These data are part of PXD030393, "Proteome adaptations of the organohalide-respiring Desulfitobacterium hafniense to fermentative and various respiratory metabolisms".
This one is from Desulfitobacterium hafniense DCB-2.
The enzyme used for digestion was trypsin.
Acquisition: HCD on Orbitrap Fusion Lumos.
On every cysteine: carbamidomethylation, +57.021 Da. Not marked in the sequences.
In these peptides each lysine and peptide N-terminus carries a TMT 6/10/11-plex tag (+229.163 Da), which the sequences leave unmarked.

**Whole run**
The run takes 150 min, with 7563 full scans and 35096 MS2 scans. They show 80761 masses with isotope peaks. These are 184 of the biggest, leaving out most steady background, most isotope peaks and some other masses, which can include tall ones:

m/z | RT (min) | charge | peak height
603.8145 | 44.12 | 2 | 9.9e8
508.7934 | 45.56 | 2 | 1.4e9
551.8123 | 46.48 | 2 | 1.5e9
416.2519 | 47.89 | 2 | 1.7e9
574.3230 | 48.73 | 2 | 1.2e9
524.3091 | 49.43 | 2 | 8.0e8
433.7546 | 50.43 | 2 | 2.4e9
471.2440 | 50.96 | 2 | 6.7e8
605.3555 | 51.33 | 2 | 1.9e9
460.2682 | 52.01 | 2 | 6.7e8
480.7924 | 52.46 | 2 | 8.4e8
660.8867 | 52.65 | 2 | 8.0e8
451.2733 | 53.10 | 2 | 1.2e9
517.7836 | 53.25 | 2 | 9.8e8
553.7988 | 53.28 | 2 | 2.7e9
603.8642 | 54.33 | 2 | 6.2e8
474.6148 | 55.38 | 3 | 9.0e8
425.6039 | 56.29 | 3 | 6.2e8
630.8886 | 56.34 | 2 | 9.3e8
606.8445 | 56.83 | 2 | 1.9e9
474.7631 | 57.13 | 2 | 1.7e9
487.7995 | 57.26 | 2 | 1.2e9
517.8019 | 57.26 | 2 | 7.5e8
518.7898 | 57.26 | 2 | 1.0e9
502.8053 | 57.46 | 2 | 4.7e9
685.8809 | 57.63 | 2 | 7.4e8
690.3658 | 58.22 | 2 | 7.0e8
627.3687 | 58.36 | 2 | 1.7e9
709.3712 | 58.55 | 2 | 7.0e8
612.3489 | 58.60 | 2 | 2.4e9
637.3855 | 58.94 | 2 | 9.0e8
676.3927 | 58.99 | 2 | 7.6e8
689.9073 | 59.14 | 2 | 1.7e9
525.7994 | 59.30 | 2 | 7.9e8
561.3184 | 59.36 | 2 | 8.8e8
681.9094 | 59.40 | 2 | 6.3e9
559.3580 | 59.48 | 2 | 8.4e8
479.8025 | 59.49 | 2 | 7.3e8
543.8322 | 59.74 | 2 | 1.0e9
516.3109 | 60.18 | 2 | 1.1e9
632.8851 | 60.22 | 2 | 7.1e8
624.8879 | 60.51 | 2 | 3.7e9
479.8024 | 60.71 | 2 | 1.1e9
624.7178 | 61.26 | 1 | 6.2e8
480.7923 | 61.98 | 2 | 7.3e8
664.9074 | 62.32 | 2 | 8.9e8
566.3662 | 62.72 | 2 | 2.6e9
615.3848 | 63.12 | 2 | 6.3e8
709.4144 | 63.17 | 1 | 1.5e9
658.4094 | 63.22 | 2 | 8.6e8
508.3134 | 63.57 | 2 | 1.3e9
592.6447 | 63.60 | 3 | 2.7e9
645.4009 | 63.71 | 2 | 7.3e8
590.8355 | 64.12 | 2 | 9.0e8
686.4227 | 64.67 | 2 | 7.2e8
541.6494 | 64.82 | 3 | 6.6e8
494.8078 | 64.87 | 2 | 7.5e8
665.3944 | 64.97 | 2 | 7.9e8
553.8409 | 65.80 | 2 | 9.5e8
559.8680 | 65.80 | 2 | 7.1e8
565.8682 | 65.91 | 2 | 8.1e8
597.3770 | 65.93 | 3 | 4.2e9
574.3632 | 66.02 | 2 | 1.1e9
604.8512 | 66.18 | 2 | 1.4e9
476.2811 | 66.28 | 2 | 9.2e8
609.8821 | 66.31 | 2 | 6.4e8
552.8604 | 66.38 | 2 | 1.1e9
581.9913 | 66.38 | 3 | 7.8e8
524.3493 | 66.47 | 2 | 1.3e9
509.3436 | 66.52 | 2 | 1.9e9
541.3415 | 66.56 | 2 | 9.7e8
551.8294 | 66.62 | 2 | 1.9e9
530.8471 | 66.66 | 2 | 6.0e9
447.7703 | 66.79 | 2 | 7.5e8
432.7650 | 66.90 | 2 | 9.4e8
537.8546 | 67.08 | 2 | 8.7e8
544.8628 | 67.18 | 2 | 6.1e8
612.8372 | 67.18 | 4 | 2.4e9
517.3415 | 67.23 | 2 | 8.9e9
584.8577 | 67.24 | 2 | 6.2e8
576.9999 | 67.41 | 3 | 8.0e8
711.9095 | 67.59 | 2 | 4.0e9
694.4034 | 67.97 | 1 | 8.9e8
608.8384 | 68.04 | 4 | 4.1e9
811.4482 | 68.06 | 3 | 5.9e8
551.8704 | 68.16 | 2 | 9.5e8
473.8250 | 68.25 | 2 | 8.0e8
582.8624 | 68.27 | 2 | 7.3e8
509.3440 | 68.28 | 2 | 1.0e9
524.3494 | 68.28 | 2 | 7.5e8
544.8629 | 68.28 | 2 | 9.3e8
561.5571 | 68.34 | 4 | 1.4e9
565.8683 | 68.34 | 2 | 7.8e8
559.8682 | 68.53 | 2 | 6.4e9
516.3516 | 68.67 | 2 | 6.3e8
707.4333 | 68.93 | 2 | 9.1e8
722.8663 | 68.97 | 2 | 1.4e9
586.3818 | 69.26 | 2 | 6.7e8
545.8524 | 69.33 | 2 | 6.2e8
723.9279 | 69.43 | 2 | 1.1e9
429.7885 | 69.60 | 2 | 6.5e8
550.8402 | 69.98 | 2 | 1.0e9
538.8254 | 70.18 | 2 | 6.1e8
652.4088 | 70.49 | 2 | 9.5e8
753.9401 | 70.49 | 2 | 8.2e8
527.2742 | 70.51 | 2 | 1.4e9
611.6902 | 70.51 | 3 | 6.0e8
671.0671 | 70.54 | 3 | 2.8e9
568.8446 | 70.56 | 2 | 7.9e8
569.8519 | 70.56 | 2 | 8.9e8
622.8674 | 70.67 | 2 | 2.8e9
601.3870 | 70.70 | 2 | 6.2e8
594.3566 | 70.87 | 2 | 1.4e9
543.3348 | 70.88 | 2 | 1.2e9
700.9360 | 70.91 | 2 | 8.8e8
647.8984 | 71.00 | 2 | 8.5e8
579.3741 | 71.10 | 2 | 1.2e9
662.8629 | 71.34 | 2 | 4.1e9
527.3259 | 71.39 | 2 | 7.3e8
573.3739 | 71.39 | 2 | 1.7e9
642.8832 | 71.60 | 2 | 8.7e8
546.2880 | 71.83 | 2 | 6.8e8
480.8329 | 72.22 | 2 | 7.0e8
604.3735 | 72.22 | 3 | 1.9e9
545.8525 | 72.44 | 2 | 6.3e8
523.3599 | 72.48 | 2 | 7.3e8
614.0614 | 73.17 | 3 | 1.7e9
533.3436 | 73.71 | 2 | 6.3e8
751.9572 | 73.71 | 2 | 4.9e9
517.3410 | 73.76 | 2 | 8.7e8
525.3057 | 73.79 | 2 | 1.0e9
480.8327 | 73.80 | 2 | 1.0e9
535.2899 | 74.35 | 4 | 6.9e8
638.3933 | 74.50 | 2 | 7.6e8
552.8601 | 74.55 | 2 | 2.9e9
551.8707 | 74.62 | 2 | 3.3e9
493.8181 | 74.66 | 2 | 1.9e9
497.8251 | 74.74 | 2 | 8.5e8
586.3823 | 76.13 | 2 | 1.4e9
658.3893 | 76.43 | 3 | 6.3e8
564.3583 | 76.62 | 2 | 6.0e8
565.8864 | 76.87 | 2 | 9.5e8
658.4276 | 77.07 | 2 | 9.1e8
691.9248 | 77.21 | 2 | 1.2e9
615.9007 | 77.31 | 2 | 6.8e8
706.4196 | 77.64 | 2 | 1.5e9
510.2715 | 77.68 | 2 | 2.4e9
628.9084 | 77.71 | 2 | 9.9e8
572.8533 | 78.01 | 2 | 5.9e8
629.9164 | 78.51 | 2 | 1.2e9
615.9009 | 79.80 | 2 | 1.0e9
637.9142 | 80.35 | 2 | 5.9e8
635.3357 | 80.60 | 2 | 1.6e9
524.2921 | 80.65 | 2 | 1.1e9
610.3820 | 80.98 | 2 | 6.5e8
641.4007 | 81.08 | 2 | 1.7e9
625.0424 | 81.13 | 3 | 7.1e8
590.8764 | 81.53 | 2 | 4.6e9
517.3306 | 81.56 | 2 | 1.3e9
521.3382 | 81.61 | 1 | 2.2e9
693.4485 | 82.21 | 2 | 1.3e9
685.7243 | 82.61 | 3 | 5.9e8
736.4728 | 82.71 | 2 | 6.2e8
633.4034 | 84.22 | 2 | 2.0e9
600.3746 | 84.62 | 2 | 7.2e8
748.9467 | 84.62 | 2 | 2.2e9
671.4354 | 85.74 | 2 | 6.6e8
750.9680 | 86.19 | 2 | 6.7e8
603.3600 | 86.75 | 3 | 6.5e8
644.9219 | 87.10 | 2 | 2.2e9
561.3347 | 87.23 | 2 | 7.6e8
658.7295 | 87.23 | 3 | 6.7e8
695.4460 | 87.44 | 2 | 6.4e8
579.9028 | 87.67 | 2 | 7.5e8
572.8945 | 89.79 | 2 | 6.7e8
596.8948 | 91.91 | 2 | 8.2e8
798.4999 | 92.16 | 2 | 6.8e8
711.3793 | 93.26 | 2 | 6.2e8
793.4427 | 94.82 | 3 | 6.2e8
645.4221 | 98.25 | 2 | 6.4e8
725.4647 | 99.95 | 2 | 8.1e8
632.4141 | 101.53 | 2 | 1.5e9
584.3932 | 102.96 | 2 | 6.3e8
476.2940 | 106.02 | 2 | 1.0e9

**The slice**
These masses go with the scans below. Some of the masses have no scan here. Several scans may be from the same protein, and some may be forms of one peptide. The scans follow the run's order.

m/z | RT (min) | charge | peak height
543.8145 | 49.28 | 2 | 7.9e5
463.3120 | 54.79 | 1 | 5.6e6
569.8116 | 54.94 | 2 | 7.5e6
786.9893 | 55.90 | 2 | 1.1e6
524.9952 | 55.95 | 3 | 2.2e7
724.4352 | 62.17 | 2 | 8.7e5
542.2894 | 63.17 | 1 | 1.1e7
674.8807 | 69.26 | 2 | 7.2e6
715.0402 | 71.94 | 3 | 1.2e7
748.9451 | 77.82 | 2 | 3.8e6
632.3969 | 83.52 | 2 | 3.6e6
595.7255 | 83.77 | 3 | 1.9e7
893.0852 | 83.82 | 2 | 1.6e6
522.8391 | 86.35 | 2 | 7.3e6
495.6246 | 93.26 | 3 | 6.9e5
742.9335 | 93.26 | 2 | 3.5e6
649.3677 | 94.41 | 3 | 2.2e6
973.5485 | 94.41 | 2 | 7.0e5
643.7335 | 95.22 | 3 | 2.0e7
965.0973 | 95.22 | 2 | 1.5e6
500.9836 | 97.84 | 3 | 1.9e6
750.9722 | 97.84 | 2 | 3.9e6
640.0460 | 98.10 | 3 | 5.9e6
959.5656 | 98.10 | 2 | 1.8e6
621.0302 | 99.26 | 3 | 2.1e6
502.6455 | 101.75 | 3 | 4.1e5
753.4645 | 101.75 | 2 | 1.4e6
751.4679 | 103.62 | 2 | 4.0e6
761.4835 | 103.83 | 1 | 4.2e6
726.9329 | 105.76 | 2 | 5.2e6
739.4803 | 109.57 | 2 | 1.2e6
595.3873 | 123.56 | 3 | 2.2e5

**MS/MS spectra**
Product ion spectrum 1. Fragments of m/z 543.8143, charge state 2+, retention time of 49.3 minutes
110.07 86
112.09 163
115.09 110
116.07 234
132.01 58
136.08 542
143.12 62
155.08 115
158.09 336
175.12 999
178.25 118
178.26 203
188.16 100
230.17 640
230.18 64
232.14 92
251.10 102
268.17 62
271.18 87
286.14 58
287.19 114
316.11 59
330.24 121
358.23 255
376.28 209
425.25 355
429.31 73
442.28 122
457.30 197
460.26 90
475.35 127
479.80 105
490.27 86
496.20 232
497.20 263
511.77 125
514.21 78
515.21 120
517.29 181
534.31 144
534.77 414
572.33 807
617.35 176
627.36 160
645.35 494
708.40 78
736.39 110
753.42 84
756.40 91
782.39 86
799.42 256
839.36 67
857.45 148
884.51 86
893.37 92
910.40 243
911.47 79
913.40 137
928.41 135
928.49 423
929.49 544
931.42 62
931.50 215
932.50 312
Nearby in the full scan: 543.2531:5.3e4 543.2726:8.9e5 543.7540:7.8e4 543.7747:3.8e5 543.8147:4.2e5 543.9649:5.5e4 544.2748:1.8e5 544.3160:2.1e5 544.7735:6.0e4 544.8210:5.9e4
Annotated peaks: 175.12 -> y1, 442.28 -> y4, 627.36 -> y6, 756.40 -> y7, 460.26 -> b2, 517.29 -> b3, 645.35 -> b4, 799.42 -> b6, 158.09 -> y1-NH3, 271.18 -> y2-NH3, 425.25 -> y4-NH3, 782.39 -> b6-NH3, 617.35 -> a4, 268.17 -> int PGL, 112.09 -> imm R-NH3, 230.17 -> intact tag
Top hit: TEGQPGLR
How sure: 99%
From: ABC transporter related (Dhaf_2359, B8FTF5)

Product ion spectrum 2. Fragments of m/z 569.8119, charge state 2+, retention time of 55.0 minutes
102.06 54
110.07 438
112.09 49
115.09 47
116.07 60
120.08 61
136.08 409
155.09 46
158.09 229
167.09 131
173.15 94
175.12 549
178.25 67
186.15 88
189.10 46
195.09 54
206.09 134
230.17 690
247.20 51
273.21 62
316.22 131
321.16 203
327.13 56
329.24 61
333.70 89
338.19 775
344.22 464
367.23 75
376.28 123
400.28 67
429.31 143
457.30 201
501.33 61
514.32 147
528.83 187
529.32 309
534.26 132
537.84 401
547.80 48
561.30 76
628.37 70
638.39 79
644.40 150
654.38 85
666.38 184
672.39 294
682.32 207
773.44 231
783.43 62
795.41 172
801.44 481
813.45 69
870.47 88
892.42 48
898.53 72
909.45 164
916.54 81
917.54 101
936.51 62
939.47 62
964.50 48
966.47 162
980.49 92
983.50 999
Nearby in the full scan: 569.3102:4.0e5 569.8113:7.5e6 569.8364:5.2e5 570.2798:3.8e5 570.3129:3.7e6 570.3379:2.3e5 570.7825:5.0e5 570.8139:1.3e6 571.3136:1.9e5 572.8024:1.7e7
Annotated peaks: 175.12 -> y1, 338.19 -> y2, 682.32 -> y6, 795.41 -> y7, 344.22 -> b1, 457.30 -> b2, 514.32 -> b3, 672.39 -> b5, 801.44 -> b6, 964.50 -> b7, 158.09 -> y1-NH3, 321.16 -> y2-NH3, 654.38 -> b5-H2O, 783.43 -> b6-H2O, 316.22 -> a1, 429.31 -> a2, 644.40 -> a5, 773.44 -> a6, 936.51 -> a7, 561.30 -> precursor-NH3++, 102.06 -> imm E, 112.09 -> imm R-NH3, 136.08 -> imm Y, 230.17 -> intact tag
Top hit: NIGGTEYR
How sure: 99%
From: NAD-dependent epimerase/dehydratase (Dhaf_0893, B8FY69)

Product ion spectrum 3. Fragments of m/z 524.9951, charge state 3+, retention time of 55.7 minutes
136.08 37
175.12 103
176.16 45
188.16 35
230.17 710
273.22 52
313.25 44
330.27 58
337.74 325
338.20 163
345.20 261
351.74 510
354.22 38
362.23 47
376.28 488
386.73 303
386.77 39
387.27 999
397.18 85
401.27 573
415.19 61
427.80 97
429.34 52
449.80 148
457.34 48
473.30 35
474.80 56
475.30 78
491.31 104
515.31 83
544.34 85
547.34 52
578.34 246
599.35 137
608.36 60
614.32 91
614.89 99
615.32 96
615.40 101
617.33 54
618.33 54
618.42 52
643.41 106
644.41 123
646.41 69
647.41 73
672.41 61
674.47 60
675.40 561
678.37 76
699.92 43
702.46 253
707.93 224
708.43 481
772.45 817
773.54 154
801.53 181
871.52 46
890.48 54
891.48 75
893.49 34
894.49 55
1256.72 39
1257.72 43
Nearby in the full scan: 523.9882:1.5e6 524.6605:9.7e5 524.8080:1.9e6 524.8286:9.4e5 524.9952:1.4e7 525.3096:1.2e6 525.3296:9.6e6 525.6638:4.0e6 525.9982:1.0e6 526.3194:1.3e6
Annotated peaks: 376.28 -> y1, 491.31 -> y2, 578.34 -> y3, 675.40 -> y4, 338.20 -> y4++, 772.45 -> y5, 386.73 -> y5++, 871.52 -> y6, 614.89 -> y7++, 345.20 -> b1, 702.46 -> b2, 351.74 -> b2++, 801.53 -> b3, 401.27 -> b3++, 449.80 -> b4++, 599.35 -> b7++, 473.30 -> y2-H2O, 674.47 -> a2, 773.54 -> a3, 397.18 -> int PPSD, 429.34 -> int KV-CO, 457.34 -> int KV, 230.17 -> intact tag, 615.40 -> y7++ M+1
Top hit: DKVPPSDK
How sure: 99%
From: Ni/Fe-hydrogenase, b-type cytochrome subunit (Dhaf_2741, B8FWF5)

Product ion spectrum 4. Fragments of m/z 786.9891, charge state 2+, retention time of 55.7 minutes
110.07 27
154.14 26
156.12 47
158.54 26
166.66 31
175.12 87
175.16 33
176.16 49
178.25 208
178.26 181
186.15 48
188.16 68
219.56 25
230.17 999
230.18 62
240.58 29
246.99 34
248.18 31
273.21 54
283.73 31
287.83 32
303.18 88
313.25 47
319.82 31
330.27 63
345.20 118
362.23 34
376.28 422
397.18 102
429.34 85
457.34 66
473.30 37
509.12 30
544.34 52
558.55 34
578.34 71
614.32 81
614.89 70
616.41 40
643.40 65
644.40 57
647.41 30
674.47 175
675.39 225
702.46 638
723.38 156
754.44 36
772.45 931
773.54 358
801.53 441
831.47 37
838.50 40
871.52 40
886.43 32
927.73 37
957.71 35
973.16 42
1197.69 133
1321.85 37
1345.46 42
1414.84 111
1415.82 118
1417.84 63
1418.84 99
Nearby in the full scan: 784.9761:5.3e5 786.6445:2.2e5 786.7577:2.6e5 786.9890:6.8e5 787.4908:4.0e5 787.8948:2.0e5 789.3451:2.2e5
Same neutral mass as scan 3, at another charge and at about the same time. Recurring here: scan 3's b2, b3, y1, y3, y4, y5, y6 and y7++.
Annotated peaks: 376.28 -> y1, 578.34 -> y3, 675.39 -> y4, 772.45 -> y5, 871.52 -> y6, 614.89 -> y7++, 345.20 -> b1, 702.46 -> b2, 801.53 -> b3, 1197.69 -> b7, 473.30 -> y2-H2O, 754.44 -> y5-H2O, 674.47 -> a2, 773.54 -> a3, 397.18 -> int PPSD, 429.34 -> int KV-CO, 457.34 -> int KV, 230.17 -> intact tag
Top hit: DKVPPSDK
How sure: 99%
From: Ni/Fe-hydrogenase, b-type cytochrome subunit (Dhaf_2741, B8FWF5)

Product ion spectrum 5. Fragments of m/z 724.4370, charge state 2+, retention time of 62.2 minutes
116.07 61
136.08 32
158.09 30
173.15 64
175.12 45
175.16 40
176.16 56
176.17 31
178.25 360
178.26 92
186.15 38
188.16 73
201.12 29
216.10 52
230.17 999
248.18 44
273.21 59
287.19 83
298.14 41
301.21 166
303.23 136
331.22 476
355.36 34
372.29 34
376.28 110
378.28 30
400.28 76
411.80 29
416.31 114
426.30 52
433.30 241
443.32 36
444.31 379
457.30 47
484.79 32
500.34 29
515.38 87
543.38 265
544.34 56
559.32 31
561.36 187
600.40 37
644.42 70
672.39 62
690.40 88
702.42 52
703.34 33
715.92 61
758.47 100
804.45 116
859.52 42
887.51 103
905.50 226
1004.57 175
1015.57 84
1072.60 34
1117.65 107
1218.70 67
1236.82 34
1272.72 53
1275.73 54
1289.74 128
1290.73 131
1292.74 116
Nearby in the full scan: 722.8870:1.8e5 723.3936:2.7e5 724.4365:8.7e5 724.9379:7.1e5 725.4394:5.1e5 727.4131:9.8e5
Annotated peaks: 376.28 -> y1, 433.30 -> y2, 561.36 -> y3, 690.40 -> y4, 804.45 -> y5, 905.50 -> y6, 1004.57 -> y7, 1117.65 -> y8, 331.22 -> b1, 444.31 -> b2, 543.38 -> b3, 644.42 -> b4, 758.47 -> b5, 887.51 -> b6, 1015.57 -> b7, 1072.60 -> b8, 544.34 -> y3-NH3, 672.39 -> y4-H2O, 426.30 -> b2-H2O, 303.23 -> a1, 416.31 -> a2, 515.38 -> a3, 859.52 -> a6, 715.92 -> precursor-NH3++, 201.12 -> int VT, 216.10 -> int TN, 230.17 -> intact tag
Top hit: TIVTNEQGK
How sure: 99%
From: Thioesterase superfamily protein (Dhaf_2942, B8FYP2)

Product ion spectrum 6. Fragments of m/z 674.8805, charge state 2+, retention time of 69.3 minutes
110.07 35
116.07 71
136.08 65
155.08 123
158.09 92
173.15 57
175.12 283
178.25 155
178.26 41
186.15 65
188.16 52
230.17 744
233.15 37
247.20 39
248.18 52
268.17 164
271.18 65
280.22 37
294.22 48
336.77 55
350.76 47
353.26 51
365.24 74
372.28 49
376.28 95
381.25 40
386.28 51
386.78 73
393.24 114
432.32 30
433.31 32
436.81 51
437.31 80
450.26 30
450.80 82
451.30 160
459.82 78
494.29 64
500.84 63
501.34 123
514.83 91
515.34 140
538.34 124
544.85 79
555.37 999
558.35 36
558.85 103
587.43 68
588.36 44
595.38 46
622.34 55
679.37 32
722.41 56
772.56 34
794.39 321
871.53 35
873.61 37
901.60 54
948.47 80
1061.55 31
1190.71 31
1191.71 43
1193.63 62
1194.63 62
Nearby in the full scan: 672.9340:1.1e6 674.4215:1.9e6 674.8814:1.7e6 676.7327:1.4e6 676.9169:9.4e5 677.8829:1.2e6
Annotated peaks: 175.12 -> y1, 555.37 -> y5, 393.24 -> b1, 494.29 -> b2, 622.34 -> b3, 679.37 -> b4, 794.39 -> b5, 948.47 -> b7, 1061.55 -> b8, 158.09 -> y1-NH3, 271.18 -> y2-NH3, 538.34 -> y5-NH3, 365.24 -> a1, 268.17 -> int PGL, 381.25 -> int PGLI, 136.08 -> imm Y, 230.17 -> intact tag
Top hit: YTQGDPGLIR
How sure: 99%
From: NAD-dependent epimerase/dehydratase (Dhaf_0893, B8FY69)

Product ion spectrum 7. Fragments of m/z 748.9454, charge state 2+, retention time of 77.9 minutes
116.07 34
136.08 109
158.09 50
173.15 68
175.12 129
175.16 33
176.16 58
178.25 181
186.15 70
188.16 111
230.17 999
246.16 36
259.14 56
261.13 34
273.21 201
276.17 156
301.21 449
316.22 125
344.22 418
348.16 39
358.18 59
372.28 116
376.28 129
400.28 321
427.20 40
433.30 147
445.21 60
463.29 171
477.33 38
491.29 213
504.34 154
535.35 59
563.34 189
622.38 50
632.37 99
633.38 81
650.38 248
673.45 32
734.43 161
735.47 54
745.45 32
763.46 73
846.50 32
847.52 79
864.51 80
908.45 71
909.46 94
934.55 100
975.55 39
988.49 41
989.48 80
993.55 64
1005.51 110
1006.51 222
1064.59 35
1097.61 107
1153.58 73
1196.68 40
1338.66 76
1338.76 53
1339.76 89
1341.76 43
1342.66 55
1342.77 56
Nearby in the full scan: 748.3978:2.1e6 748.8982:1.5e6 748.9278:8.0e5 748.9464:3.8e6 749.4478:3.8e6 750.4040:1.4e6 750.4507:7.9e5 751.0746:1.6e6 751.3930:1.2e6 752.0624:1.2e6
Annotated peaks: 376.28 -> y1, 433.30 -> y2, 504.34 -> y3, 633.38 -> y4, 734.43 -> y5, 847.52 -> y6, 934.55 -> y7, 1097.61 -> y8, 1196.68 -> y9, 301.21 -> b1, 400.28 -> b2, 563.34 -> b3, 650.38 -> b4, 763.46 -> b5, 864.51 -> b6, 993.55 -> b7, 1064.59 -> b8, 632.37 -> b4-H2O, 745.45 -> b5-H2O, 846.50 -> b6-H2O, 975.55 -> b7-H2O, 273.21 -> a1, 372.28 -> a2, 535.35 -> a3, 622.38 -> a4, 735.47 -> a5, 136.08 -> imm Y, 230.17 -> intact tag
Top hit: AVYSITEAGK
How sure: 99%
From: Transcriptional regulator, PadR-like family (Dhaf_0503, B8FU21)

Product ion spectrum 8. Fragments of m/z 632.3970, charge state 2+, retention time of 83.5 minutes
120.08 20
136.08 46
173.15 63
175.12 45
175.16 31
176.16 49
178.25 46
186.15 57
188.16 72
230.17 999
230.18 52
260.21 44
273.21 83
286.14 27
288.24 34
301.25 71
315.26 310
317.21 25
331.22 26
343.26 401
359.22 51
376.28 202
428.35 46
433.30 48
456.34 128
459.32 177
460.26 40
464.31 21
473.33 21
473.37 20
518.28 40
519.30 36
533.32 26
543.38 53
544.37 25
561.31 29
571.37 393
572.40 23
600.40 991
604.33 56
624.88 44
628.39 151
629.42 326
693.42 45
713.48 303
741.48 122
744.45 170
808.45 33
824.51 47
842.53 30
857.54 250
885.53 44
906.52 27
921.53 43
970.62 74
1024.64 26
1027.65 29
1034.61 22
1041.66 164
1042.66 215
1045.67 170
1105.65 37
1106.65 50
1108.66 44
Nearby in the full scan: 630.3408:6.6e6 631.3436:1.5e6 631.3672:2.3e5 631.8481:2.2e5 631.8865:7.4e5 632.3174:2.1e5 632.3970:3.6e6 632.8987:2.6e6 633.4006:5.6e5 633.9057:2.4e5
Annotated peaks: 376.28 -> y1, 693.42 -> y4, 808.45 -> y5, 921.53 -> y6, 343.26 -> b1, 456.34 -> b2, 571.37 -> b3, 628.39 -> b4, 741.48 -> b5, 459.32 -> y2-CH4SO, 572.40 -> y3-CH4SO, 629.42 -> y4-CH4SO, 744.45 -> y5-CH4SO, 857.54 -> y6-CH4SO, 824.51 -> b6-CH4SO, 315.26 -> a1, 428.35 -> a2, 543.38 -> a3, 600.40 -> a4, 713.48 -> a5, 286.14 -> int IDG, 230.17 -> intact tag
Top hit: IIDGIM[Oxidation]K
How sure: 99%
From: Radical SAM domain protein (Dhaf_4175, B8FTU1)

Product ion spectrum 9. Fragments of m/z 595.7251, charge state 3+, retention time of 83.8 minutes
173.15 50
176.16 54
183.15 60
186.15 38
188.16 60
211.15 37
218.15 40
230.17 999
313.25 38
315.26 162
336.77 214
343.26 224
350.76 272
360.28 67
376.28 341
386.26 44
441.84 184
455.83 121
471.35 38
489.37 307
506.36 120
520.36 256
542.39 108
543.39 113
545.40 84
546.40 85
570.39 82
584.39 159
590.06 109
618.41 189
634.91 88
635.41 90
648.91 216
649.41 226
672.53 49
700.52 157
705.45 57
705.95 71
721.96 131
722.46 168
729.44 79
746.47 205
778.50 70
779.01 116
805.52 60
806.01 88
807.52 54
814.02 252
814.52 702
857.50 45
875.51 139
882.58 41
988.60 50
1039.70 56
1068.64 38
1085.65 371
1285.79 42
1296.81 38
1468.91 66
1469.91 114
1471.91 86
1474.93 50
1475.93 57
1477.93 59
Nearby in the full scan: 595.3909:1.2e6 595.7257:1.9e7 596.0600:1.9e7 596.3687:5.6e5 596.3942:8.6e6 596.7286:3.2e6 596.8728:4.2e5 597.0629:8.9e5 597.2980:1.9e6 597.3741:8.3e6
Annotated peaks: 376.28 -> y1, 489.37 -> y2, 618.41 -> y3, 746.47 -> y4, 875.51 -> y5, 988.60 -> y6, 1085.65 -> y7, 721.96 -> y8++, 343.26 -> b1, 700.52 -> b2, 350.76 -> b2++, 455.83 -> b4++, 1039.70 -> b5, 520.36 -> b5++, 584.39 -> b6++, 1296.81 -> b7, 648.91 -> b7++, 705.45 -> b8++, 471.35 -> y2-H2O, 729.44 -> y4-NH3, 857.50 -> y5-H2O, 1068.64 -> y7-NH3, 315.26 -> a1, 672.53 -> a2, 590.06 -> precursor-NH3+++, 183.15 -> int PL-CO, 211.15 -> int PL, 230.17 -> intact tag, 649.41 -> b7++ M+1, 705.95 -> b8++ M+1, 722.46 -> y8++ M+1
Top hit: LKPLEQELK
How sure: 99%
From: Uncharacterized protein (Dhaf_1738, B8FPX0)

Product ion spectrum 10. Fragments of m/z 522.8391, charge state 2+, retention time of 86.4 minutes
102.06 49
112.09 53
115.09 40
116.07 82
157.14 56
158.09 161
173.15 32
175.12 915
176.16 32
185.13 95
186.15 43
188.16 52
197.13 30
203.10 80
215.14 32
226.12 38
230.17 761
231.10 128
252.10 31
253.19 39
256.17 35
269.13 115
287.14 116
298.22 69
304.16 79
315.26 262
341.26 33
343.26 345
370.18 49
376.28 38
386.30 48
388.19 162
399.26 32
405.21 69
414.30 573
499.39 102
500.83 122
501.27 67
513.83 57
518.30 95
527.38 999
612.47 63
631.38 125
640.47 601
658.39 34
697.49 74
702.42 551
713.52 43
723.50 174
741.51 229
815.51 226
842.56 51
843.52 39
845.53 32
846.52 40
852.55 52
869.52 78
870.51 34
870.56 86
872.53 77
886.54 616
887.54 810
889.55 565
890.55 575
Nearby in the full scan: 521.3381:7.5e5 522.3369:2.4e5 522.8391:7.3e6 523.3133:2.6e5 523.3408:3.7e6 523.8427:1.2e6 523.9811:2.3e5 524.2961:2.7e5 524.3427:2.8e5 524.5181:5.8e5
Annotated peaks: 175.12 -> y1, 304.16 -> y2, 405.21 -> y3, 518.30 -> y4, 631.38 -> y5, 702.42 -> y6, 343.26 -> b1, 414.30 -> b2, 527.38 -> b3, 640.47 -> b4, 741.51 -> b5, 870.56 -> b6, 158.09 -> y1-NH3, 287.14 -> y2-NH3, 388.19 -> y3-NH3, 501.27 -> y4-NH3, 723.50 -> b5-H2O, 852.55 -> b6-H2O, 315.26 -> a1, 386.30 -> a2, 499.39 -> a3, 612.47 -> a4, 713.52 -> a5, 842.56 -> a6, 513.83 -> precursor-H2O++, 157.14 -> int AL-CO, 185.13 -> int AL, 197.13 -> int LT-H2O, 203.10 -> int TE-CO, 215.14 -> int LT, 231.10 -> int TE, 298.22 -> int ALL, 399.26 -> int ALLT, 102.06 -> imm E, 112.09 -> imm R-NH3, 230.17 -> intact tag
Top hit: IALLTER
How sure: 99%
From: Small ribosomal subunit protein uS15 (rpsO, Q24UJ1)

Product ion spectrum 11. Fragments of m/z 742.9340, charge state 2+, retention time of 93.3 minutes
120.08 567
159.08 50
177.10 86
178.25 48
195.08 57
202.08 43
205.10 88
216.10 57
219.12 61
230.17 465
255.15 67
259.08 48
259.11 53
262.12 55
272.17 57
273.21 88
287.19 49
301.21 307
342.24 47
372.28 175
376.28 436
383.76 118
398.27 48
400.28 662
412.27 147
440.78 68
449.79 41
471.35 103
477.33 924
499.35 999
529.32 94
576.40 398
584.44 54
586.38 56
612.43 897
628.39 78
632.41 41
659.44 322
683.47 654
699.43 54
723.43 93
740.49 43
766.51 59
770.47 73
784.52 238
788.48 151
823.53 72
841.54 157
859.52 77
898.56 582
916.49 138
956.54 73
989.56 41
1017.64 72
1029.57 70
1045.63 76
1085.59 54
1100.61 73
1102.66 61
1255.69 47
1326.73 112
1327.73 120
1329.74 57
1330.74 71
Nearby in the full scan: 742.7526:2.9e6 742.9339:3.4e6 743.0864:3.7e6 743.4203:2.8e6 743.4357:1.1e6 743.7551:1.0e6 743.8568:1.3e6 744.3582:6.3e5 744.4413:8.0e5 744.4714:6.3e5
Annotated peaks: 272.17 -> y2, 956.54 -> y9, 1085.59 -> y10, 287.19 -> b1, 400.28 -> b2, 529.32 -> b3, 628.39 -> b4, 699.43 -> b5, 916.49 -> b7, 1029.57 -> b8, 1100.61 -> b9, 255.15 -> y2-NH3, 372.28 -> a2, 230.17 -> intact tag
Top hit: GIEVACGLALPR
How sure: 90%
From: Uncharacterized protein (Dhaf_1738, B8FPX0)

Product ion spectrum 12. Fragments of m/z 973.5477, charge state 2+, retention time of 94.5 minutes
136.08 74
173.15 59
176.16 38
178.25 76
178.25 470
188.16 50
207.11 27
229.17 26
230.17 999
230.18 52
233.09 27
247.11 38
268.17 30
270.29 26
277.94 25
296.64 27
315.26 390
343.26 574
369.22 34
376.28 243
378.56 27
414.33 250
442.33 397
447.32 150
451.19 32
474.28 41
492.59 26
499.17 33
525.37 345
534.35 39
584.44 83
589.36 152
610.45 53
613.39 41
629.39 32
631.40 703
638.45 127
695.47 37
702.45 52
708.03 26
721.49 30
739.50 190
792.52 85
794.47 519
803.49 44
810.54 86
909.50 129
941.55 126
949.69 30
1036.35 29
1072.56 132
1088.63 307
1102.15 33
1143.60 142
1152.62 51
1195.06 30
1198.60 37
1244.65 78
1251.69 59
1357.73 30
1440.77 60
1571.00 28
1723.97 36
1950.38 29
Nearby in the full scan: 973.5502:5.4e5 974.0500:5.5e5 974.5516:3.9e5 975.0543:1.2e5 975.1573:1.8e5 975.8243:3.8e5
Annotated peaks: 376.28 -> y1, 447.32 -> y2, 534.35 -> y3, 631.40 -> y4, 794.47 -> y5, 909.50 -> y6, 1072.56 -> y7, 1143.60 -> y8, 1244.65 -> y9, 1357.73 -> y10, 343.26 -> b1, 442.33 -> b2, 589.36 -> b3, 702.45 -> b4, 803.49 -> b5, 1152.62 -> b8, 613.39 -> y4-H2O, 1440.77 -> y11-CH4SO, 525.37 -> b3-CH4SO, 638.45 -> b4-CH4SO, 739.50 -> b5-CH4SO, 810.54 -> b6-CH4SO, 1088.63 -> b8-CH4SO, 1251.69 -> b9-CH4SO, 315.26 -> a1, 414.33 -> a2, 941.55 -> precursor-CH4SO++, 247.11 -> int VM[Oxidation], 451.19 -> int TAYD, 136.08 -> imm Y, 230.17 -> intact tag
Top hit: IVM[Oxidation]ITAYDYPSAK
How sure: 99%
From: 3-methyl-2-oxobutanoate hydroxymethyltransferase (panB, B8G1S3)

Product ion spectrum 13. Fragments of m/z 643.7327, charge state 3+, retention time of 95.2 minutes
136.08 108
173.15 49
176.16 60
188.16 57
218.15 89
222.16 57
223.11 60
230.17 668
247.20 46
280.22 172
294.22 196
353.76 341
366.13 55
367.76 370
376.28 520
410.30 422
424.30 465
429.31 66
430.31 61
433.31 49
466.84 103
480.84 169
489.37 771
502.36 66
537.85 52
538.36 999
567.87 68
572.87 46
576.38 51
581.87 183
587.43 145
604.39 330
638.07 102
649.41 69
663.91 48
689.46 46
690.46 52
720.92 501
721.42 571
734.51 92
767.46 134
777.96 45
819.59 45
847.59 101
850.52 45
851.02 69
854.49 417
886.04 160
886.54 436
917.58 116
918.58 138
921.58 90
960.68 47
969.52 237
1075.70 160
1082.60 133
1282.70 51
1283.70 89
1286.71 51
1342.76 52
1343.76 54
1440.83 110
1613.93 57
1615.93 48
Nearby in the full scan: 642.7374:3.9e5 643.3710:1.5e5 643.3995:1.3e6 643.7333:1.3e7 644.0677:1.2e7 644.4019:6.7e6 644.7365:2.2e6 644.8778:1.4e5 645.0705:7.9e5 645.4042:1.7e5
Annotated peaks: 376.28 -> y1, 489.37 -> y2, 604.39 -> y3, 767.46 -> y4, 854.49 -> y5, 969.52 -> y6, 1082.60 -> y7, 1342.76 -> y9, 587.43 -> b1, 294.22 -> b1++, 734.51 -> b2, 367.76 -> b2++, 847.59 -> b3, 424.30 -> b3++, 960.68 -> b4, 480.84 -> b4++, 1075.70 -> b5, 538.36 -> b5++, 581.87 -> b6++, 1440.83 -> b8, 720.92 -> b8++, 572.87 -> b6-H2O++, 819.59 -> a3, 638.07 -> precursor-NH3+++, 366.13 -> int DSY, 136.08 -> imm Y, 230.17 -> intact tag, 721.42 -> b8++ M+1, 1343.76 -> y9 M+1
Top hit: KFLLDSYDIK
How sure: 99%
From: Ni/Fe-hydrogenase, b-type cytochrome subunit (Dhaf_2741, B8FWF5)

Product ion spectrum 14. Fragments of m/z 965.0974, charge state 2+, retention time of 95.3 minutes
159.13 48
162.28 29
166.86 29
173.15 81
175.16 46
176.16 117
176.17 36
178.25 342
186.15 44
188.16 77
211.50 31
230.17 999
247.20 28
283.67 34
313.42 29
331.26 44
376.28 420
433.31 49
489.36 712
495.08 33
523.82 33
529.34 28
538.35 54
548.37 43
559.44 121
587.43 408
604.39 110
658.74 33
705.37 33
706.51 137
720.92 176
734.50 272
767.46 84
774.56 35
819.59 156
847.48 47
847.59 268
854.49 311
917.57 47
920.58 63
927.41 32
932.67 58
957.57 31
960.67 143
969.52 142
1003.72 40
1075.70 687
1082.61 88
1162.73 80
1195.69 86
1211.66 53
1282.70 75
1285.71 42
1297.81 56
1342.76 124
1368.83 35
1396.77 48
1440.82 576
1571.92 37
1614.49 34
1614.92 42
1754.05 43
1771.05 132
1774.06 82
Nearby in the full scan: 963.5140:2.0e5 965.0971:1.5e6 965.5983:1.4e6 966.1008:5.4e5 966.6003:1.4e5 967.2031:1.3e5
Same neutral mass as scan 13, in a different charge state and at about the same time. Shared peaks include that scan's y1, y2, y3, y4, y5, y6, y7 and y9.
Annotated peaks: 376.28 -> y1, 489.36 -> y2, 604.39 -> y3, 767.46 -> y4, 854.49 -> y5, 969.52 -> y6, 1082.61 -> y7, 1195.69 -> y8, 1342.76 -> y9, 587.43 -> b1, 734.50 -> b2, 847.59 -> b3, 960.67 -> b4, 1075.70 -> b5, 538.35 -> b5++, 1162.73 -> b6, 1440.82 -> b8, 720.92 -> b8++, 559.44 -> a1, 706.51 -> a2, 819.59 -> a3, 932.67 -> a4, 230.17 -> intact tag
Top hit: KFLLDSYDIK
How sure: 99%
From: Ni/Fe-hydrogenase, b-type cytochrome subunit (Dhaf_2741, B8FWF5)

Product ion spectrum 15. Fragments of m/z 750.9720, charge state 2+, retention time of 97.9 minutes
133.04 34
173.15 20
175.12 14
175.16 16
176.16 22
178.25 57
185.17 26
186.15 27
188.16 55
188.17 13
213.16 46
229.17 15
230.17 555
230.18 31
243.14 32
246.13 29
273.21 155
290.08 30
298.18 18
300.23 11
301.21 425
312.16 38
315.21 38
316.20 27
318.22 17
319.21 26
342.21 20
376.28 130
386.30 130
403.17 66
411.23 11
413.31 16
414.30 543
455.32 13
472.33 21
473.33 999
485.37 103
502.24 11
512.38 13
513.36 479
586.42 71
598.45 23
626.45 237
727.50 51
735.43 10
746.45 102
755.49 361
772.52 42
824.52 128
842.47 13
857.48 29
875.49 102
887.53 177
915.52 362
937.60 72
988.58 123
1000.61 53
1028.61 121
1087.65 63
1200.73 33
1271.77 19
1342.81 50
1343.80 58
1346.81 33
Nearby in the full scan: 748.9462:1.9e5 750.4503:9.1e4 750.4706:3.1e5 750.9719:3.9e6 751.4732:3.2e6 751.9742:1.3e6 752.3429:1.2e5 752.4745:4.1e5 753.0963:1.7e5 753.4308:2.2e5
Annotated peaks: 376.28 -> y1, 473.33 -> y2, 586.42 -> y3, 746.45 -> y4, 875.49 -> y5, 988.58 -> y6, 1087.65 -> y7, 1200.73 -> y8, 301.21 -> b1, 414.30 -> b2, 513.36 -> b3, 626.45 -> b4, 755.49 -> b5, 915.52 -> b6, 1028.61 -> b7, 455.32 -> y2-H2O, 857.48 -> y5-H2O, 273.21 -> a1, 386.30 -> a2, 485.37 -> a3, 598.45 -> a4, 727.50 -> a5, 887.53 -> a6, 1000.61 -> a7, 185.17 -> int LV-CO, 213.16 -> int LV, 243.14 -> int LE, 290.08 -> int EC, 342.21 -> int VLE, 403.17 -> int LEC, 502.24 -> int VLEC, 133.04 -> imm C(cam), 230.17 -> intact tag
Top hit: ALVLECIPK
How sure: 99%
From: 3-methyl-2-oxobutanoate hydroxymethyltransferase (panB, B8G1S3)

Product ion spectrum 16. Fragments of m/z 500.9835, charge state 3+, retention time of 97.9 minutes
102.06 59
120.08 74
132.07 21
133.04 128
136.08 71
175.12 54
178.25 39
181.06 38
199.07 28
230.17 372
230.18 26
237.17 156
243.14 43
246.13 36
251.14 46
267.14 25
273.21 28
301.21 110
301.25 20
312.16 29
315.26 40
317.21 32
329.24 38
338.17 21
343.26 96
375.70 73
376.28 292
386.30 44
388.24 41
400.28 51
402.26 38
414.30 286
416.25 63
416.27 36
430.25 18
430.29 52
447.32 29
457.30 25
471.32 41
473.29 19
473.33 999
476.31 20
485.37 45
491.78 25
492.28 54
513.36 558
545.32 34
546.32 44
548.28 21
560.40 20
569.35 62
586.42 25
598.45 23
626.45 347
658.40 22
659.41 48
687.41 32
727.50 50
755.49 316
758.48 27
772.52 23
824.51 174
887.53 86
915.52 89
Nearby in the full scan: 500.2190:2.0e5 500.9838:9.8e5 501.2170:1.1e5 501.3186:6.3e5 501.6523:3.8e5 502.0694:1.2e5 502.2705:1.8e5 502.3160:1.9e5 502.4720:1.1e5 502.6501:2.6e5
The same neutral mass as scan 15, at another charge and at about the same time. The peaks in common include that scan's b2, b3, b4, b5, b6, y1, y2 and y3.
Annotated peaks: 376.28 -> y1, 473.33 -> y2, 237.17 -> y2++, 586.42 -> y3, 301.21 -> b1, 414.30 -> b2, 513.36 -> b3, 626.45 -> b4, 755.49 -> b5, 915.52 -> b6, 273.21 -> a1, 386.30 -> a2, 485.37 -> a3, 598.45 -> a4, 727.50 -> a5, 887.53 -> a6, 243.14 -> int LE, 102.06 -> imm E, 133.04 -> imm C(cam), 230.17 -> intact tag
Top hit: ALVLECIPK
How sure: 99%
From: 3-methyl-2-oxobutanoate hydroxymethyltransferase (panB, B8G1S3)

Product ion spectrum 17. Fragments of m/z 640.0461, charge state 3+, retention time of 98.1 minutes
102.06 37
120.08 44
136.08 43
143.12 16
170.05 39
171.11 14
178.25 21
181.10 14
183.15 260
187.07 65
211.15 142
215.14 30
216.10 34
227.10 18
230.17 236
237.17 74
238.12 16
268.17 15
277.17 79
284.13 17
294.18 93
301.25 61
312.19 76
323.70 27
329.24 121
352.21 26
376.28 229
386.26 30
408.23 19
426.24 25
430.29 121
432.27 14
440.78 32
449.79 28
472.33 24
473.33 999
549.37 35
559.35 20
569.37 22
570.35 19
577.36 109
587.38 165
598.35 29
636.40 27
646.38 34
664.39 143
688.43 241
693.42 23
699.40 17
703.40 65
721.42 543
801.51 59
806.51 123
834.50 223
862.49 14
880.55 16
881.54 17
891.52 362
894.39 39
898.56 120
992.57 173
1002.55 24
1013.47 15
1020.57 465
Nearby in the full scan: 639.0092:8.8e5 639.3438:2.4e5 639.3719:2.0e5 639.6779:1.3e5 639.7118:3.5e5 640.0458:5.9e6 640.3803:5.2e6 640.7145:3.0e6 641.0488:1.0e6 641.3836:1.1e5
Annotated peaks: 376.28 -> y1, 473.33 -> y2, 237.17 -> y2++, 587.38 -> y3, 688.43 -> y4, 801.51 -> y5, 898.56 -> y6, 449.79 -> y6++, 329.24 -> b1, 430.29 -> b2, 577.36 -> b3, 664.39 -> b4, 721.42 -> b5, 834.50 -> b6, 891.52 -> b7, 1020.57 -> b8, 569.37 -> y3-H2O, 570.35 -> y3-NH3, 880.55 -> y6-H2O, 881.54 -> y6-NH3, 440.78 -> y6-H2O++, 559.35 -> b3-H2O, 646.38 -> b4-H2O, 703.40 -> b5-H2O, 1002.55 -> b8-H2O, 301.25 -> a1, 549.37 -> a3, 636.40 -> a4, 693.42 -> a5, 806.51 -> a6, 992.57 -> a8, 143.12 -> int GL-CO, 171.11 -> int GL, 183.15 -> int PL-CO, 187.07 -> int GE, 211.15 -> int PL, 215.14 -> int LT, 216.10 -> int TN, 227.10 -> int EP, 284.13 -> int GEP, 294.18 -> int PLT-H2O, 312.19 -> int PLT, 426.24 -> int PLTN, 102.06 -> imm E, 120.08 -> imm F, 230.17 -> intact tag
Top hit: VTFSGLGEPLTNPK
How sure: 99%
From: Radical SAM domain protein (Dhaf_4175, B8FTU1)

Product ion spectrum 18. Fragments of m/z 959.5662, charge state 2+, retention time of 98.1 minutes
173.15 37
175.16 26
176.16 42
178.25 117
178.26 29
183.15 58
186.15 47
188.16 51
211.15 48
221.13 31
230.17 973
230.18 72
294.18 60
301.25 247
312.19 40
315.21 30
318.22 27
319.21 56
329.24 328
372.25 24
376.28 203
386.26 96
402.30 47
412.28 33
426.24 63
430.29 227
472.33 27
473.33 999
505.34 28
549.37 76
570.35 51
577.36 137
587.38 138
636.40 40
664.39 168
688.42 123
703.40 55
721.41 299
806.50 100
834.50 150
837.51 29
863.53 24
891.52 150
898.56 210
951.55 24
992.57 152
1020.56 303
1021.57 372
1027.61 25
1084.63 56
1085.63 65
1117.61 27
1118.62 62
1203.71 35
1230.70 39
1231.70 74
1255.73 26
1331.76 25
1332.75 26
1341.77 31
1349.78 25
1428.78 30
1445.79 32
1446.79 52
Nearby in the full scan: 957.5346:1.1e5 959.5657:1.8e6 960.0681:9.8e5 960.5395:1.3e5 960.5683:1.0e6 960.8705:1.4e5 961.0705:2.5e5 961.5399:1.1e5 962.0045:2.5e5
The same neutral mass as scan 17, at another charge and at about the same time. The peaks in common include scan 17's b6, b7, b8, y1, y2, y3, y4 and y6.
Annotated peaks: 376.28 -> y1, 473.33 -> y2, 587.38 -> y3, 688.42 -> y4, 898.56 -> y6, 1027.61 -> y7, 1084.63 -> y8, 1341.77 -> y11, 329.24 -> b1, 430.29 -> b2, 577.36 -> b3, 664.39 -> b4, 721.41 -> b5, 834.50 -> b6, 891.52 -> b7, 1020.56 -> b8, 1117.61 -> b9, 1230.70 -> b10, 1331.76 -> b11, 1445.79 -> b12, 570.35 -> y3-NH3, 412.28 -> b2-H2O, 703.40 -> b5-H2O, 301.25 -> a1, 402.30 -> a2, 549.37 -> a3, 636.40 -> a4, 806.50 -> a6, 863.53 -> a7, 992.57 -> a8, 183.15 -> int PL-CO, 211.15 -> int PL, 294.18 -> int PLT-H2O, 312.19 -> int PLT, 426.24 -> int PLTN, 230.17 -> intact tag, 1021.57 -> b8 M+1, 1085.63 -> y8 M+1, 1332.75 -> b11 M+1, 1446.79 -> b12 M+1
Top hit: VTFSGLGEPLTNPK
How sure: 99%
From: Radical SAM domain protein (Dhaf_4175, B8FTU1)

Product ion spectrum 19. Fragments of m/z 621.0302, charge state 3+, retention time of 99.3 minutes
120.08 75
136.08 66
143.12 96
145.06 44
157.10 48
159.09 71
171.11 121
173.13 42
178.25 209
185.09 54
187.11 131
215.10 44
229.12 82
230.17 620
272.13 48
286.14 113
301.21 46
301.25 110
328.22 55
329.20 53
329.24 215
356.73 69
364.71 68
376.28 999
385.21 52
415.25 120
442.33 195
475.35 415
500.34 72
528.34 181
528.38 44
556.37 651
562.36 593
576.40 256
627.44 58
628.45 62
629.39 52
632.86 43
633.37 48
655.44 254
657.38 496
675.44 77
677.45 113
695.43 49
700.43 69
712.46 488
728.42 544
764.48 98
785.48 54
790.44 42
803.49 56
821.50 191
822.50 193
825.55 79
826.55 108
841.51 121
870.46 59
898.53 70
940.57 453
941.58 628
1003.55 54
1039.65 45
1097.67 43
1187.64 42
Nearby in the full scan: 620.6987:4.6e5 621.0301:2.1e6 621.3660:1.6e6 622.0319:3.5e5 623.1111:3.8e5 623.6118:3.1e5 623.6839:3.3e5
Annotated peaks: 376.28 -> y1, 562.36 -> y2, 675.44 -> y3, 301.21 -> b1, 415.25 -> b2, 528.34 -> b3, 657.38 -> b4, 728.42 -> b5, 841.51 -> b6, 898.53 -> b7, 1003.55 -> y7-NH3, 500.34 -> a3, 629.39 -> a4, 700.43 -> a5, 159.09 -> imm W, 230.17 -> intact tag
Top hit: ANLEALGSSNIWK
How sure: 99%
From: Thioesterase superfamily protein (Dhaf_2942, B8FYP2)
Apparently also in the isolation window: VLNVGLDVGSTTVK (3+, m/z 620.72): 442.33 -> b2, 475.35 -> y2, 556.37 -> b3, 576.40 -> y3, 655.44 -> b4, 677.45 -> y4, 712.46 -> b5, 764.48 -> y5, 821.50 -> y6, 825.55 -> b6, 940.57 -> b7, 1039.65 -> b8

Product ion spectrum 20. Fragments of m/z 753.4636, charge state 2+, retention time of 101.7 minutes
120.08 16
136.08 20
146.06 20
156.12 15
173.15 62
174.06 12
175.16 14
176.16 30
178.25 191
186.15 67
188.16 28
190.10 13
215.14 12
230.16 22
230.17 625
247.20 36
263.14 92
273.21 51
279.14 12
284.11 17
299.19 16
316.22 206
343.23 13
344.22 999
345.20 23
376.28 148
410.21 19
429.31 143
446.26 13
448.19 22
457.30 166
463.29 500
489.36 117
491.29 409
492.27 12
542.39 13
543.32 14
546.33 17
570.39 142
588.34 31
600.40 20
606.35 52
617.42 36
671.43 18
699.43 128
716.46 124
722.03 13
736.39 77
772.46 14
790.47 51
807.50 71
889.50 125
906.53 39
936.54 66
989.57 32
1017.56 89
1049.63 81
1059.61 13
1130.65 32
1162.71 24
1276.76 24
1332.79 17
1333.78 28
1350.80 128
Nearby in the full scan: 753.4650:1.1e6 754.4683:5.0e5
Annotated peaks: 376.28 -> y1, 489.36 -> y2, 617.42 -> y3, 807.50 -> y4, 936.54 -> y5, 1049.63 -> y6, 1162.71 -> y7, 344.22 -> b1, 457.30 -> b2, 570.39 -> b3, 699.43 -> b4, 889.50 -> b5, 1017.56 -> b6, 1130.65 -> b7, 600.40 -> y3-NH3, 790.47 -> y4-NH3, 316.22 -> a1, 429.31 -> a2, 542.39 -> a3, 671.43 -> a4, 989.57 -> a6, 448.19 -> int EW[Trp->Kynurenin]Q, 230.17 -> intact tag
Top hit: NILEW[Trp->Kynurenin]QLK
How sure: 90%
From: NAD-dependent epimerase/dehydratase (Dhaf_0893, B8FY69)

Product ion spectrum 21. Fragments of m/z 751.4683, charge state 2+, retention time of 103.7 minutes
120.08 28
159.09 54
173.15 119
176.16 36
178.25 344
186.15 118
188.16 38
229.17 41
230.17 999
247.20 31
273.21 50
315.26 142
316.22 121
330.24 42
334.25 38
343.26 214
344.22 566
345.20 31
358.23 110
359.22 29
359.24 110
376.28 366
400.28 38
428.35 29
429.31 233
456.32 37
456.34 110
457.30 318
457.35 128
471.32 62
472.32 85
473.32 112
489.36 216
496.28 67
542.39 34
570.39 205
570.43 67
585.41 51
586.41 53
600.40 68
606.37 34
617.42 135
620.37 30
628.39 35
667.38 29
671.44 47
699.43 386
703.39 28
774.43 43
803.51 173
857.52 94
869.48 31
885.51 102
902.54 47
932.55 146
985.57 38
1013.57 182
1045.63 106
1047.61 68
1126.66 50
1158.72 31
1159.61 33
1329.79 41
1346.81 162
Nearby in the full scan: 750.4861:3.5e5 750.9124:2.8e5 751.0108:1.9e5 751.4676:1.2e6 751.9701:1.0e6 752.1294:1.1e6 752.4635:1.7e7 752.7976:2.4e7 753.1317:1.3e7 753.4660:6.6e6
Compared with scan 20, the neutral mass is about 3.99 Da lighter. Recurring here: that scan's b1, b2, b3, b4, y1, y2 and y3. Shifted by that mass: that scan's b5 to 885.51, b6 to 1013.57, b7 to 1126.66, y4 to 803.51, y5 to 932.55.
Annotated peaks: 376.28 -> y1, 489.36 -> y2, 617.42 -> y3, 803.51 -> y4, 932.55 -> y5, 1045.63 -> y6, 1158.72 -> y7, 344.22 -> b1, 457.30 -> b2, 570.39 -> b3, 699.43 -> b4, 885.51 -> b5, 1013.57 -> b6, 1126.66 -> b7, 600.40 -> y3-NH3, 316.22 -> a1, 429.31 -> a2, 542.39 -> a3, 671.44 -> a4, 857.52 -> a5, 985.57 -> a6, 159.09 -> imm W, 230.17 -> intact tag
Top hit: NILEWQLK
How sure: 99%
From: NAD-dependent epimerase/dehydratase (Dhaf_0893, B8FY69)

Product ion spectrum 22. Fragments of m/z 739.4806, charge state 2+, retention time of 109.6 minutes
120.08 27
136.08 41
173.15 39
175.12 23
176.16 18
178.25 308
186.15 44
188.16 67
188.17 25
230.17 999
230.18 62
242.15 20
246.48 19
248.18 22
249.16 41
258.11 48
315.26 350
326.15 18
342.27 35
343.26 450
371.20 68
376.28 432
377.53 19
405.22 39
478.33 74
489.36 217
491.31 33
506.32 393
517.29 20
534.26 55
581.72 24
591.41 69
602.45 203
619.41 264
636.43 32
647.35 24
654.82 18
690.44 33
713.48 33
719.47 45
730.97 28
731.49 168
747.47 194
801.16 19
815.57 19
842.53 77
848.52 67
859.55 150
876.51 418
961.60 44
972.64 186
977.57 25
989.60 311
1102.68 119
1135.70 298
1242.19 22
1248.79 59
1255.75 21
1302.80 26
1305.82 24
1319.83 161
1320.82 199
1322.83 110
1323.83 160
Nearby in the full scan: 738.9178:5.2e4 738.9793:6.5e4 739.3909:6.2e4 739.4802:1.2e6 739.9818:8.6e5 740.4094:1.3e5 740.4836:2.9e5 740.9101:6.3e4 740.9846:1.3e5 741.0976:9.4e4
Annotated peaks: 376.28 -> y1, 489.36 -> y2, 602.45 -> y3, 731.49 -> y4, 859.55 -> y5, 972.64 -> y6, 1135.70 -> y7, 343.26 -> b1, 506.32 -> b2, 619.41 -> b3, 747.47 -> b4, 876.51 -> b5, 989.60 -> b6, 1102.68 -> b7, 713.48 -> y4-H2O, 842.53 -> y5-NH3, 315.26 -> a1, 478.33 -> a2, 591.41 -> a3, 719.47 -> a4, 848.52 -> a5, 961.60 -> a6, 730.97 -> precursor-NH3++, 242.15 -> int LQ, 258.11 -> int QE, 371.20 -> int LQE, 405.22 -> int YLQ, 534.26 -> int YLQE, 136.08 -> imm Y, 230.17 -> intact tag
Top hit: IYLQELIK
How sure: 99%
From: Transcriptional regulator, PadR-like family (Dhaf_0503, B8FU21)

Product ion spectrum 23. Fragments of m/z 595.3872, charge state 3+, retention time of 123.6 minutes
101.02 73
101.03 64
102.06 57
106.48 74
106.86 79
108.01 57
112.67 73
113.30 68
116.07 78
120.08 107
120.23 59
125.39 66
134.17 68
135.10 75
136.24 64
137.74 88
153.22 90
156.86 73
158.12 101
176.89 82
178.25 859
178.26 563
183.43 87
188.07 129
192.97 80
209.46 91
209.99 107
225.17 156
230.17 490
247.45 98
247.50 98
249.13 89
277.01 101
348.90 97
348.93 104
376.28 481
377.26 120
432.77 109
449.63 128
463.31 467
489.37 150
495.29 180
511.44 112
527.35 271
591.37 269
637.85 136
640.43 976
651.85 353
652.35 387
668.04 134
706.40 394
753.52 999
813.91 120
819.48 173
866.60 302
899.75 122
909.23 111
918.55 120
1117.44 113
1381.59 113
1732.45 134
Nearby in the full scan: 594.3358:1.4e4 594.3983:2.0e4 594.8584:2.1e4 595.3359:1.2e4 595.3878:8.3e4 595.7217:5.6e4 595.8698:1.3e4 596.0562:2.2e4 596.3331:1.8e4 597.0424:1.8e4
Annotated peaks: 376.28 -> y1, 463.31 -> y2, 591.37 -> y3, 706.40 -> y4, 819.48 -> y5, 918.55 -> y6, 527.35 -> b3, 640.43 -> b4, 753.52 -> b5, 866.60 -> b6, 230.17 -> intact tag
Top hit: SPLILLVLDQSK
How sure: 99%
From: Putative transcriptional regulator, PucR family (Dhaf_1109, B8FZU5)

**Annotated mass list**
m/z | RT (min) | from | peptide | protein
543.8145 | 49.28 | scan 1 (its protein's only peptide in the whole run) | TEGQPGLR | ABC transporter related (B8FTF5) (rests on one peptide)
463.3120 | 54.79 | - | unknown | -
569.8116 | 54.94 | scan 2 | NIGGTEYR | NAD-dependent epimerase/dehydratase (B8FY69)
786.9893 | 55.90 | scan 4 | DKVPPSDK | Ni/Fe-hydrogenase, b-type cytochrome subunit (B8FWF5)
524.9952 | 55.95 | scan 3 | DKVPPSDK | Ni/Fe-hydrogenase, b-type cytochrome subunit (B8FWF5)
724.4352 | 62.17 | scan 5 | TIVTNEQGK | Thioesterase superfamily protein (B8FYP2)
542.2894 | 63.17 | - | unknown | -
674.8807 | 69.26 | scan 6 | YTQGDPGLIR | NAD-dependent epimerase/dehydratase (B8FY69)
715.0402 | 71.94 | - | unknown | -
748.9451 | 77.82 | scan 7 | AVYSITEAGK | Transcriptional regulator, PadR-like family (B8FU21)
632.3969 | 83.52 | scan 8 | IIDGIM[Oxidation]K | Radical SAM domain protein (B8FTU1)
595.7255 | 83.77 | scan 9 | LKPLEQELK | Uncharacterized protein (B8FPX0)
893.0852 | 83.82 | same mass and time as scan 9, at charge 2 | LKPLEQELK | Uncharacterized protein (B8FPX0)
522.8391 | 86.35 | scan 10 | IALLTER | rpsO
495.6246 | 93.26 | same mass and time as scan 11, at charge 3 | GIEVACGLALPR | Uncharacterized protein (B8FPX0)
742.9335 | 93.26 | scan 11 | GIEVACGLALPR | Uncharacterized protein (B8FPX0)
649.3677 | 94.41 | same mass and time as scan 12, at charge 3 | IVM[Oxidation]ITAYDYPSAK | panB
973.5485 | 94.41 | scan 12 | IVM[Oxidation]ITAYDYPSAK | panB
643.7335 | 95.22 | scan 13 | KFLLDSYDIK | Ni/Fe-hydrogenase, b-type cytochrome subunit (B8FWF5)
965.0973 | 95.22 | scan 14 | KFLLDSYDIK | Ni/Fe-hydrogenase, b-type cytochrome subunit (B8FWF5)
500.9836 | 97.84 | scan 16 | ALVLECIPK | panB
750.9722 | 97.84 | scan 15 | ALVLECIPK | panB
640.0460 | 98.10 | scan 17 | VTFSGLGEPLTNPK | Radical SAM domain protein (B8FTU1)
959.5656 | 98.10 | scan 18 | VTFSGLGEPLTNPK | Radical SAM domain protein (B8FTU1)
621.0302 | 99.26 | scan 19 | ANLEALGSSNIWK | Thioesterase superfamily protein (B8FYP2)
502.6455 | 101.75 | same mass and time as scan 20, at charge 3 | NILEW[Trp->Kynurenin]QLK | NAD-dependent epimerase/dehydratase (B8FY69)
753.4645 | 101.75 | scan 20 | NILEW[Trp->Kynurenin]QLK | NAD-dependent epimerase/dehydratase (B8FY69)
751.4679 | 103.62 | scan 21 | NILEWQLK | NAD-dependent epimerase/dehydratase (B8FY69)
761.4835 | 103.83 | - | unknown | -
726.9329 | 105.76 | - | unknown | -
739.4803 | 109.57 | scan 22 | IYLQELIK | Transcriptional regulator, PadR-like family (B8FU21)
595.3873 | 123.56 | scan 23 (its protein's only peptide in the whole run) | SPLILLVLDQSK | Putative transcriptional regulator, PucR family (B8FZU5) (rests on one peptide)

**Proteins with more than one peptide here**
- Scans 2, 6, 20 and 21: 3 peptides of NAD-dependent epimerase/dehydratase (Dhaf_0893, B8FY69). These scans cover residues 92-99, 228-235 and 247-256 of its 306 residues.
- Scans 3, 4, 13 and 14: 2 peptides of Ni/Fe-hydrogenase, b-type cytochrome subunit (Dhaf_2741, B8FWF5). These scans cover residues 76-85 and 194-201 of its 207 residues.
- Scans 5 and 19: 2 peptides of Thioesterase superfamily protein (Dhaf_2942, B8FYP2). These scans cover residues 2-14 and 19-27 of its 135 residues.
- Scans 7 and 22: 2 peptides of Transcriptional regulator, PadR-like family (Dhaf_0503, B8FU21). These scans cover residues 67-84 of its 179 residues.
- Scans 8, 17 and 18: 2 peptides of Radical SAM domain protein (Dhaf_4175, B8FTU1). These scans cover residues 74-80 and 88-101 of its 342 residues.
- Scans 9 and 11: 2 peptides of Uncharacterized protein (Dhaf_1738, B8FPX0). These scans cover residues 38-46 and 85-96 of its 105 residues.
- Scans 12, 15 and 16: 2 peptides of 3-methyl-2-oxobutanoate hydroxymethyltransferase (panB, B8G1S3). These scans cover residues 17-29 and 177-185 of its 278 residues.